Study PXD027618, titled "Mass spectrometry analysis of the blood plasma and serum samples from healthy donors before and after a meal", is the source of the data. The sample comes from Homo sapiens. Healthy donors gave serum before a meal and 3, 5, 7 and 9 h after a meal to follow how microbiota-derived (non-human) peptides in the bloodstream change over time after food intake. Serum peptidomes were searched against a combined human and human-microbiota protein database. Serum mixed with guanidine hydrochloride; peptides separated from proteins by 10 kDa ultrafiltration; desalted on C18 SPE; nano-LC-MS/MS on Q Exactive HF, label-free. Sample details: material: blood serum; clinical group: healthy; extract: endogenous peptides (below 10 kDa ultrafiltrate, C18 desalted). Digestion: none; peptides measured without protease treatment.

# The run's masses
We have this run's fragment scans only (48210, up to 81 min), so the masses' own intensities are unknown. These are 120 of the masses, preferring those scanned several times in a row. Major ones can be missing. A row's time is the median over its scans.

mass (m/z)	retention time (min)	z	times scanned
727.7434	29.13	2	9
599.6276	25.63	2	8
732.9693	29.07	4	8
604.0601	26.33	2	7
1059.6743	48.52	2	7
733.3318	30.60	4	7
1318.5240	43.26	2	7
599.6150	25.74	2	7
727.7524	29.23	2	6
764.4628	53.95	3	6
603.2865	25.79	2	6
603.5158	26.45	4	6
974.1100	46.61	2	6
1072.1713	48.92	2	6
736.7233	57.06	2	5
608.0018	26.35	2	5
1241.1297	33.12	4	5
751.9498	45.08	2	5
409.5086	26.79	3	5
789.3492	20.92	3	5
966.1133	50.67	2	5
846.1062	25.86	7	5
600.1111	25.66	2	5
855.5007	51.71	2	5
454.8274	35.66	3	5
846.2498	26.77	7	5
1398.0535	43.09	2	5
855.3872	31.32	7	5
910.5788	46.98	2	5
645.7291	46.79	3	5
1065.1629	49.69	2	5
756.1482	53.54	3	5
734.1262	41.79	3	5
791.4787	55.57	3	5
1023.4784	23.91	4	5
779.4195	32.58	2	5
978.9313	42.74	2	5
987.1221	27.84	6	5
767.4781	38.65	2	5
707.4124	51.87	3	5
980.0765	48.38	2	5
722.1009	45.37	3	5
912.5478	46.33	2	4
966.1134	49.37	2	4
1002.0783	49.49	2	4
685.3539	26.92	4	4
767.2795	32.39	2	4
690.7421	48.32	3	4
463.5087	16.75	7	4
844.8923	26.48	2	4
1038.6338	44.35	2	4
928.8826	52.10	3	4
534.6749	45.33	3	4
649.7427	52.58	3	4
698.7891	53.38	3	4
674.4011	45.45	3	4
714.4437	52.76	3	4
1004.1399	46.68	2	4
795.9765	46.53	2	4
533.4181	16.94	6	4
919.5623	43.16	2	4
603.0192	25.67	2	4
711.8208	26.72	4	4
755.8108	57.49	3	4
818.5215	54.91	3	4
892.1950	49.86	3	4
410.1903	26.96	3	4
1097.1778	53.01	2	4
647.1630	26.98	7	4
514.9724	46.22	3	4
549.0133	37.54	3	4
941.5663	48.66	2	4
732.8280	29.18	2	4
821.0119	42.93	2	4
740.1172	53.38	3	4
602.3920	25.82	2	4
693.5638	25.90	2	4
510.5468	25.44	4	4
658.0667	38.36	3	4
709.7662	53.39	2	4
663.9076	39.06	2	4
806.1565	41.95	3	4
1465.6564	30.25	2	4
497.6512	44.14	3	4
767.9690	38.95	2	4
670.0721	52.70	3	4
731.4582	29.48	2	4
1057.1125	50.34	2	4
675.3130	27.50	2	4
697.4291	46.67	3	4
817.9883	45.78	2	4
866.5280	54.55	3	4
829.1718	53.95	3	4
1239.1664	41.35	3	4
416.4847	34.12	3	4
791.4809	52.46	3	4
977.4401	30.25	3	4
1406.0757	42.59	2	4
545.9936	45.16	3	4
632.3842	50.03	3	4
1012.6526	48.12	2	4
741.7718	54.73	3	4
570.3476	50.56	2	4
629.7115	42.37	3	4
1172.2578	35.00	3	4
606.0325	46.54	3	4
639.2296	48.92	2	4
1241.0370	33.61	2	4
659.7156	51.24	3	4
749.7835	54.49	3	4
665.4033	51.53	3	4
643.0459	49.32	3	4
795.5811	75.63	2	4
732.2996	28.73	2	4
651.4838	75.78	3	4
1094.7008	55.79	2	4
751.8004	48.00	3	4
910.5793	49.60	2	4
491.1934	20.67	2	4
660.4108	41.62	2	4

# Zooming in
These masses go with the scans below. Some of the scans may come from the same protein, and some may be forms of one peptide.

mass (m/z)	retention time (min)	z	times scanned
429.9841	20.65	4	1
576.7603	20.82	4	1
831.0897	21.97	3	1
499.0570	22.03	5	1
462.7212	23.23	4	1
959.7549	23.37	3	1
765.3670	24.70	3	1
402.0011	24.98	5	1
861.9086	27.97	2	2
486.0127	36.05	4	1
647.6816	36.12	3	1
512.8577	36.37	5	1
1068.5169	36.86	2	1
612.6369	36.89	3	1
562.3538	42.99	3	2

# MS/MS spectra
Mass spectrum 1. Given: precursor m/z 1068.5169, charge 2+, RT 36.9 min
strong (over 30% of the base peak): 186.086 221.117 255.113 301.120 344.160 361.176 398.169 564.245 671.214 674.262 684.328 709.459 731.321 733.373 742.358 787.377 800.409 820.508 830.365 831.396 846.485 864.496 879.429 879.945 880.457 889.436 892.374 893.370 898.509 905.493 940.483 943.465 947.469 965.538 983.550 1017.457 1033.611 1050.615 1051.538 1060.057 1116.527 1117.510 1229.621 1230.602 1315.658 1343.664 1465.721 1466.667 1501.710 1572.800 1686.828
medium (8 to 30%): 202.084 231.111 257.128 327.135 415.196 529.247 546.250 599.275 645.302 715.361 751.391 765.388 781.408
Best match: GTKPAGGDFGEVLNSAANASATT
Reliability: 90%
Assignments: 186.09 is internal-AGG, 221.12 is y2, 361.18 is y4-H2O, 398.17 is internal-PAGGD, 546.25 is y6-H2O, 684.33 is b8, 742.36 is b16-H2O++, 831.40 is b9, 879.43 is b19++, 1017.46 is b11, 1116.53 is b12, 1229.62 is b13, 1230.60 is y13-H2O, 1315.66 is a14, 1343.66 is b14, 1501.71 is b16, 1686.83 is b18

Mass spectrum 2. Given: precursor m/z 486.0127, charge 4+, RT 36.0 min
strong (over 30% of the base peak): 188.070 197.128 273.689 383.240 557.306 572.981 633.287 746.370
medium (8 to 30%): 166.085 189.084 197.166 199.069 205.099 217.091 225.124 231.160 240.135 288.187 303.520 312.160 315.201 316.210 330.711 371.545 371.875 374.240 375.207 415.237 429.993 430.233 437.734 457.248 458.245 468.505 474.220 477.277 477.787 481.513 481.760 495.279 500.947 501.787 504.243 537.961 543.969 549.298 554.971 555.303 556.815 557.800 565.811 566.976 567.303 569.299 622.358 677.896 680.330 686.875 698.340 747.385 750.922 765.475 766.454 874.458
Best match: [-17.0265]-QLSEKEIQKKIEEERA
Reliability: 99%
Assignments: 197.13 is a2, 225.12 is b2, 312.16 is b3, 415.24 is y10+++, 437.73 is y7++, 458.25 is y11+++, 474.22 is internal-SEKE, 481.51 is parent-H2O++++, 481.76 is parent-NH3++++, 500.95 is y12+++, 501.79 is y8++, 504.24 is y4, 543.97 is y13+++, 556.82 is y9-H2O++, 557.31 is y9-NH3++, 565.81 is y9++, 569.30 is b5, 572.98 is y14+++, 622.36 is y10++, 633.29 is y5, 680.33 is b6-H2O, 686.88 is y11++, 698.34 is b6, 746.37 is y6, 750.92 is y12++, 874.46 is y7

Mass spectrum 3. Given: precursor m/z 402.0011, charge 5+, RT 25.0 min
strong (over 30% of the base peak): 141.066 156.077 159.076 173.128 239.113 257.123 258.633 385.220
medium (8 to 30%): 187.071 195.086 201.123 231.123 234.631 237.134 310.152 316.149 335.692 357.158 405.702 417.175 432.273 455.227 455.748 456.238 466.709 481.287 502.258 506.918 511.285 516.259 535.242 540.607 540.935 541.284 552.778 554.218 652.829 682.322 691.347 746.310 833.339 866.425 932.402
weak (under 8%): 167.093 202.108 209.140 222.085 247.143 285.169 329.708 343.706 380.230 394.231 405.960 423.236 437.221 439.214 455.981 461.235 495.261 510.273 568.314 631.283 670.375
Best match: GESITHALKHVSDDMKTH
Reliability: 99%
Assignments: 156.08 is y1, 159.08 is a2, 173.13 is internal-SI-CO, 187.07 is b2, 201.12 is internal-SI, 209.14 is internal-HV-CO, 237.13 is internal-HV, 239.11 is y2-H2O, 257.12 is y2, 258.63 is y4++, 310.15 is internal-THA, 316.15 is y5++, 357.16 is y9+++, 385.22 is y3, 417.18 is y7++, 423.24 is internal-ITHA, 461.24 is y12+++, 466.71 is y8++, 506.92 is y13+++, 516.26 is y4, 535.24 is y9++, 540.61 is y14+++, 631.28 is y5, 691.35 is y12++, 746.31 is y6, 833.34 is y7, 866.43 is b16-H2O++, 932.40 is y8

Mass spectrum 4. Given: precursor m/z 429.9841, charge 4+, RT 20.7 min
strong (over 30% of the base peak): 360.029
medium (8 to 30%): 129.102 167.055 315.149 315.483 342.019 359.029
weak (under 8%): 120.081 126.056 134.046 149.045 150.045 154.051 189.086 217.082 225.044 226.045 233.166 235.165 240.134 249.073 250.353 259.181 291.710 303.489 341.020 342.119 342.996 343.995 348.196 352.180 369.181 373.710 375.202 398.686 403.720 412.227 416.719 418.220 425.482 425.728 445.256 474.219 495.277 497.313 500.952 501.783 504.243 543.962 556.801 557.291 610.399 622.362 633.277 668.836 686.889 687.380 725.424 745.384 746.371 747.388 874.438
Compared with scan 2, the neutral mass is about 224.11 Da lighter. Recurring here: that scan's y4, y5, y6, y8++, y10++, y12+++ and y13+++. Shifted by that mass: scan 2's b6 to 474.22 (b4 here).
Best match: SEKEIQKKIEEERA
Reliability: 90%
Assignments: 189.09 is a2, 217.08 is b2, 375.20 is y3, 425.48 is parent-H2O++++, 425.73 is parent-NH3++++, 474.22 is b4, 500.95 is y12+++, 501.78 is y8++, 504.24 is y4, 543.96 is y13+++, 556.80 is y9-H2O++, 557.29 is y9-NH3++, 622.36 is y10++, 633.28 is y5, 746.37 is y6

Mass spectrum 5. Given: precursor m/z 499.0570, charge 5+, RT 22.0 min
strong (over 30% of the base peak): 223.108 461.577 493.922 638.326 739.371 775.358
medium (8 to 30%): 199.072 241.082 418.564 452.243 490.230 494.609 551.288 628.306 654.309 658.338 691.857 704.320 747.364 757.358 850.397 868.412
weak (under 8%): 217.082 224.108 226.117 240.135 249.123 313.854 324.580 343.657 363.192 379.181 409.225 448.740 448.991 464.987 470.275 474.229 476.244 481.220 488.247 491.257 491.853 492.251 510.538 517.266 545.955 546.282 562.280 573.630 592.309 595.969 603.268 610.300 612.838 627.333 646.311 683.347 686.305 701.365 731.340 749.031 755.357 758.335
Best match: RLRLREDENAEPVGTTYQKTD
Reliability: 90%
Assignments: 217.08 is y2-H2O, 313.85 is b7+++, 363.19 is y3, 418.56 is b10+++, 461.58 is b11+++, 470.28 is b7++, 493.92 is b12+++, 545.96 is b14+++, 546.28 is y10-H2O++, 627.33 is b10++, 646.31 is y12-H2O++, 654.31 is y5, 683.35 is b11-NH3++, 691.86 is b11++, 755.36 is y6

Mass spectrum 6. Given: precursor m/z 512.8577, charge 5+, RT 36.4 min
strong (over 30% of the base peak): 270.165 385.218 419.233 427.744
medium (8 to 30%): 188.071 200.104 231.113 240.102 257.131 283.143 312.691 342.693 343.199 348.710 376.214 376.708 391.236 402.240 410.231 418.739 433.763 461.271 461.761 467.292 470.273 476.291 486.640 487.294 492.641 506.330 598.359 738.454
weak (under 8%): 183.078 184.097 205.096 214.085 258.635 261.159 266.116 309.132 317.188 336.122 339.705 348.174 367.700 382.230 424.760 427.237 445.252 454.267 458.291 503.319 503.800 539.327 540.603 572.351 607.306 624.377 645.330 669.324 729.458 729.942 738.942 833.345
Relative to scan 3, this peptide measures about 554.28 Da heavier. Recurring here: that scan's y3, y4++, y7 and y14+++.
Best match: AQINQGESITHALKHVSDDMKTH
Reliability: 90%
Assignments: 183.08 is b2-NH3, 200.10 is b2, 258.64 is y4++, 385.22 is y3, 427.24 is b4, 540.60 is y14+++, 607.31 is y16+++, 669.32 is y18+++, 833.35 is y7

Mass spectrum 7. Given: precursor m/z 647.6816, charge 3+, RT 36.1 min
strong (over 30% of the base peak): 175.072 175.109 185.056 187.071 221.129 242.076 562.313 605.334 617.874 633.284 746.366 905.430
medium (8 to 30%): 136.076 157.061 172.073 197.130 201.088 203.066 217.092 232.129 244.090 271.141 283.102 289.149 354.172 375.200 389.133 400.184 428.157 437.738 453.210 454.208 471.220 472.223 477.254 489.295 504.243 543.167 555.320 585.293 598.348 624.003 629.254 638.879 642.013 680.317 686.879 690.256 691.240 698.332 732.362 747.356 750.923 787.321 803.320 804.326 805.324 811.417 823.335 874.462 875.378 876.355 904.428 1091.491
The same neutral mass as scan 2, at another charge and at about the same time. Recurring here: scan 2's b6, y4, y5, y6, y7, y7++, y11++ and y12++.
Best match: [-17.0265]-QLSEKEIQKKIEEERA
Reliability: 99%
Assignments: 197.13 is a2, 375.20 is y3, 437.74 is y7++, 504.24 is y4, 598.35 is b10++, 633.28 is y5, 642.01 is parent-NH3+++, 680.32 is b6-H2O, 686.88 is y11++, 698.33 is b6, 746.37 is y6, 750.92 is y12++, 811.42 is b7, 874.46 is y7

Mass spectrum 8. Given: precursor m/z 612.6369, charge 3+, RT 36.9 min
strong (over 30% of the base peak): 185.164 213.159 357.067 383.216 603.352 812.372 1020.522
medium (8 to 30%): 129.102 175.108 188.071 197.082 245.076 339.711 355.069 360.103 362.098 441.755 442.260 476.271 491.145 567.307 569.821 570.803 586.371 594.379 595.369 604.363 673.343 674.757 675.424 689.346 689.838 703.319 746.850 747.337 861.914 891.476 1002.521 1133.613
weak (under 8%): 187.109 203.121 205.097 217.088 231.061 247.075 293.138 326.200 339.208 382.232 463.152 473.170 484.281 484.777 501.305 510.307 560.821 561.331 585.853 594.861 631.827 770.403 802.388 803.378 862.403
Best match: LVMDDEIESEAKKESL
Reliability: 99%
Assignments: 185.16 is a2, 213.16 is b2, 231.06 is internal-DD, 245.08 is internal-DE, 247.08 is internal-MD, 360.10 is internal-DDE, 476.27 is y4, 491.15 is internal-MDDE, 567.31 is y10++, 604.36 is y5, 631.83 is y11++, 689.35 is y12++, 746.85 is y13++, 803.38 is y14-H2O++, 812.37 is y14++, 861.91 is y15++, 891.48 is y8, 1002.52 is y9-H2O, 1020.52 is y9, 1133.61 is y10

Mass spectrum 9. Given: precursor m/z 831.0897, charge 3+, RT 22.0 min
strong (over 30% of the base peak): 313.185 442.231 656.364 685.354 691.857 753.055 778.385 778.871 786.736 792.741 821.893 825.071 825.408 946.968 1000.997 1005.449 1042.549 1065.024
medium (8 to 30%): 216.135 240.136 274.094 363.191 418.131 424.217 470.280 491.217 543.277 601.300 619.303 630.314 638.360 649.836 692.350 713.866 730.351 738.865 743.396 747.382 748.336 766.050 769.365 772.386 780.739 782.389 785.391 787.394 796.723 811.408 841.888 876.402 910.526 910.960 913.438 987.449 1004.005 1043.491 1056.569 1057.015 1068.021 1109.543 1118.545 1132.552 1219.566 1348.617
Same neutral mass as scan 5, in a different charge state and at about the same time. The peaks in common include scan 5's b7++, b11++ and y3.
Best match: RLRLREDENAEPVGTTYQKTD
Reliability: 90%
Assignments: 363.19 is y3, 470.28 is b7++, 619.30 is internal-PVGTTY, 691.86 is b11++, 825.07 is parent-H2O+++, 825.41 is parent-NH3+++, 910.96 is b16-NH3++, 913.44 is y8, 1001.00 is b17++, 1065.02 is b18++, 1109.54 is y10

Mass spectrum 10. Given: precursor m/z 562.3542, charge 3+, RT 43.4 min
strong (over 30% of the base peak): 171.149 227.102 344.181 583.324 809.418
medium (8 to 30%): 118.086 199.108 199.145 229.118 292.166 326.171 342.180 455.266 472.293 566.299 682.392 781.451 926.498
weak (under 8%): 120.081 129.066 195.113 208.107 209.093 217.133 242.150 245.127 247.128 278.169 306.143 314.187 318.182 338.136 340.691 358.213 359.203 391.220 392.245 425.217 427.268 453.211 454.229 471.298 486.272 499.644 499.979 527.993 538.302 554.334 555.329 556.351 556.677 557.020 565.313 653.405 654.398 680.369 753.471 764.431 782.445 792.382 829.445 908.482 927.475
Best match: PPPPPPPPPARLLLLL
Reliability: 80%
Assignments: 195.11 is b2, 292.17 is b3, 486.27 is b5, 555.33 is a6, 556.35 is parent-H2O+++, 556.68 is parent-NH3+++, 565.31 is b6-H2O, 583.32 is b6

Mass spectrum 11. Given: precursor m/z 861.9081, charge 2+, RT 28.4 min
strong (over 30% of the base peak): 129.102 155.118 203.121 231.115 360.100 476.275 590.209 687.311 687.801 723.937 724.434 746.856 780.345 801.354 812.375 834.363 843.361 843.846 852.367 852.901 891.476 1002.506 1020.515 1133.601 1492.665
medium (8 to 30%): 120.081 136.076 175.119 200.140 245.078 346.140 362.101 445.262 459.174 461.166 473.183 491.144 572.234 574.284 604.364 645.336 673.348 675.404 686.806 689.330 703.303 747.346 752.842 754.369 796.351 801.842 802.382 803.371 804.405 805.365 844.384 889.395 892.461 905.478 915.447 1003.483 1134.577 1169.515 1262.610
Compared with scan 8, the neutral mass is about 113.09 Da lighter. Shared peaks include scan 8's y4, y5, y8, y9, y10, y12++, y13++ and y14++.
Best match: VMDDEIESEAKKESL
Reliability: 99%
Assignments: 203.12 is a2, 231.12 is b2, 346.14 is b3, 360.10 is internal-DDE, 362.10 is internal-MDD, 461.17 is b4, 473.18 is internal-DDEI, 476.28 is y4, 491.14 is internal-MDDE, 590.21 is b5, 604.36 is y5, 675.40 is y6, 689.33 is y12++, 703.30 is b6, 746.86 is y13++, 752.84 is b13++, 796.35 is b14++, 803.37 is y14-H2O++, 812.38 is y14++, 852.90 is parent-H2O++, 891.48 is y8, 1002.51 is y9-H2O, 1003.48 is y9-NH3, 1020.52 is y9, 1133.60 is y10

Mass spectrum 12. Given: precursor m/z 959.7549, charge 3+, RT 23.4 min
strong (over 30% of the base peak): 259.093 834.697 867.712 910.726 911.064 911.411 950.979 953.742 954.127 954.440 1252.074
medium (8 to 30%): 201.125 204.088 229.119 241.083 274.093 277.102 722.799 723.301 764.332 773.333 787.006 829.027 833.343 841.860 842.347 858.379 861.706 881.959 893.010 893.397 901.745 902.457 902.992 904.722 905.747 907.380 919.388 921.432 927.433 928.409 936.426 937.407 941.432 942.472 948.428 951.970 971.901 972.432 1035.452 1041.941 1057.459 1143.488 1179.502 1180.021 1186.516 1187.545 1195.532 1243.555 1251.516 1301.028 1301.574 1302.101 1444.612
Best match: SIFGDHRDEEEETHMKKSESEVEE
Reliability: 99%
Assignments: 201.13 is b2, 259.09 is y2-H2O, 277.10 is y2, 722.80 is b12++, 723.30 is b12++ iso1, 764.33 is b13-H2O++, 773.33 is b13++, 833.34 is b14-NH3++, 841.86 is b14++, 907.38 is b15++, 911.41 is b8-NH3, 919.39 is y8-NH3, 928.41 is b8, 936.43 is y8, 953.74 is parent-H2O+++, 1035.45 is b17++, 1057.46 is b9, 1143.49 is b19++, 1179.50 is y19++, 1186.52 is b10, 1195.53 is y10, 1444.61 is b12

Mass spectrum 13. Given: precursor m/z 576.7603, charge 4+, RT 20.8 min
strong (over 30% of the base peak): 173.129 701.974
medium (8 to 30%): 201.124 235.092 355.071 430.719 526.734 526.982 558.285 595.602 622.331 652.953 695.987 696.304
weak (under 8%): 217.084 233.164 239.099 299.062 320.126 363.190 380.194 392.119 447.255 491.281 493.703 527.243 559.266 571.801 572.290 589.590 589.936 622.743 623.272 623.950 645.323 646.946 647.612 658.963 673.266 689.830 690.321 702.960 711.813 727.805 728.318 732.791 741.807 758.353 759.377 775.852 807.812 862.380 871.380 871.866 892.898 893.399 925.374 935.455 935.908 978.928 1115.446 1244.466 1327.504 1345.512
Compared with scan 12, this peptide measures about 573.23 Da lighter. Recurring here: scan 12's b2. Shifted by that mass, divided by the ion's charge: that scan's y8 to 363.19 (y3 here), y19++ to 892.90 (y14++ here).
Best match: SIFGDHRDEEEETHMKKSE
Reliability: 99%
Assignments: 173.13 is a2, 201.12 is b2, 217.08 is y2-H2O, 235.09 is y2, 320.13 is internal-FGD, 363.19 is y3, 380.19 is y6++, 430.72 is y7++, 491.28 is y4, 526.73 is y17++++, 526.98 is y17++++ iso1, 595.60 is y14+++, 622.33 is y5, 652.95 is y16+++, 701.97 is y17+++, 759.38 is y6, 892.90 is y14++, 893.40 is y14++ iso1, 978.93 is y16++

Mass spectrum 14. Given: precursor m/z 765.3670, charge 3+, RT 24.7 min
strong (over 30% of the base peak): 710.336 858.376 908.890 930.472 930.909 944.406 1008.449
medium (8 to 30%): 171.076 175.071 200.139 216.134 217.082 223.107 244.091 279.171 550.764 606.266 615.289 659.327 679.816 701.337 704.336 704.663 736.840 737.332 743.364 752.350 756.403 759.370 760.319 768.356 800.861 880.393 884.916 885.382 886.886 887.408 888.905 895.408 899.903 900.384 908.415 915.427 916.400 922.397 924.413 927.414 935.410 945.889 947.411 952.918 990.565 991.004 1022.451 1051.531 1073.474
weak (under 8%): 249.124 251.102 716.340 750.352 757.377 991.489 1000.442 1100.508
Best match: ARRQMVNEDEENQDTAKIF
Reliability: 99%
Assignments: 200.14 is internal-AK, 217.08 is internal-DT, 244.09 is internal-NE, 279.17 is y2, 550.76 is b9++, 615.29 is b10++, 679.82 is b11++, 736.84 is b12++, 759.37 is parent-H2O+++, 800.86 is b13++, 858.38 is b14++, 899.90 is b15-H2O++, 900.38 is b15-NH3++, 908.89 is b15++, 935.41 is b16-H2O++, 944.41 is b16++, 947.41 is y16-NH3++, 1008.45 is b17++, 1100.51 is b9

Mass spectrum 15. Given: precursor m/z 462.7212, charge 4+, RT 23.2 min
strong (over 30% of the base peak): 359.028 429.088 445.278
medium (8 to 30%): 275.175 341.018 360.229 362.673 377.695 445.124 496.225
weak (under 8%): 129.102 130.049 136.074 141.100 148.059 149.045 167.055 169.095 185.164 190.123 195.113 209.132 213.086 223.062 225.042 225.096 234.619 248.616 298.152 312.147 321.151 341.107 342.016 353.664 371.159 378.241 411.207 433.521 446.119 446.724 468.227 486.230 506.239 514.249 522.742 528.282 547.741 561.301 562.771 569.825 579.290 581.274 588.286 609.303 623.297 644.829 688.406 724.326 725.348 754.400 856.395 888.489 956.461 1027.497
Best match: SRDHLDPASDVRDDHL
Reliability: 90%
Assignments: 248.62 is b4++, 298.15 is b8+++, 353.66 is b6-H2O++, 362.67 is b6++, 377.70 is y6++, 411.21 is b7++, 446.72 is b8++, 496.23 is b4, 514.25 is y9++, 547.74 is b10++, 562.77 is y10++, 588.29 is b11-H2O++, 609.30 is b5, 724.33 is b6, 956.46 is y8, 1027.50 is y9

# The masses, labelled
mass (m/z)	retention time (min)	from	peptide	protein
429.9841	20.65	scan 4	SEKEIQKKIEEERA	NEXN
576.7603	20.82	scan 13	SIFGDHRDEEEETHMKKSE	DBN1
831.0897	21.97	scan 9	RLRLREDENAEPVGTTYQKTD	DBN1
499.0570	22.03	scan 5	RLRLREDENAEPVGTTYQKTD	DBN1
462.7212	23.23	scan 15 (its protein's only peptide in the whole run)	SRDHLDPASDVRDDHL	TRIM58 (rests on one peptide)
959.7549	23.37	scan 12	SIFGDHRDEEEETHMKKSESEVEE	DBN1
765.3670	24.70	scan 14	ARRQMVNEDEENQDTAKIF	NEXN
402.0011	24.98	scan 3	GESITHALKHVSDDMKTH	CAP1
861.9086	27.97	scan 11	VMDDEIESEAKKESL	NEXN
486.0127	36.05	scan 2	[-17.0265]-QLSEKEIQKKIEEERA	NEXN
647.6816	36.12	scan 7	[-17.0265]-QLSEKEIQKKIEEERA	NEXN
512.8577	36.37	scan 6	AQINQGESITHALKHVSDDMKTH	CAP1
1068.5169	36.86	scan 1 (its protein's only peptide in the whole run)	GTKPAGGDFGEVLNSAANASATT	TPD52 (rests on one peptide)
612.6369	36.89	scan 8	LVMDDEIESEAKKESL	NEXN
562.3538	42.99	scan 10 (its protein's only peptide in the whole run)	PPPPPPPPPARLLLLL (uncertain)	GABBR2, if the peptide is right (rests on one peptide)

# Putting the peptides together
- Scans 2, 4, 7, 8, 11 and 14: 5 peptides of Nexilin (NEXN, Q0ZGT2). These scans cover residues 227-242, 284-302 and 457-472 of its 675 residues.
- Scans 3 and 6: 2 peptides of Adenylyl cyclase-associated protein 1 (CAP1, Q01518). These scans cover residues 259-281 of its 475 residues.
- Scans 5, 9, 12 and 13: 3 peptides of Drebrin (DBN1, Q16643). These scans cover residues 147-167 and 255-278 of its 649 residues.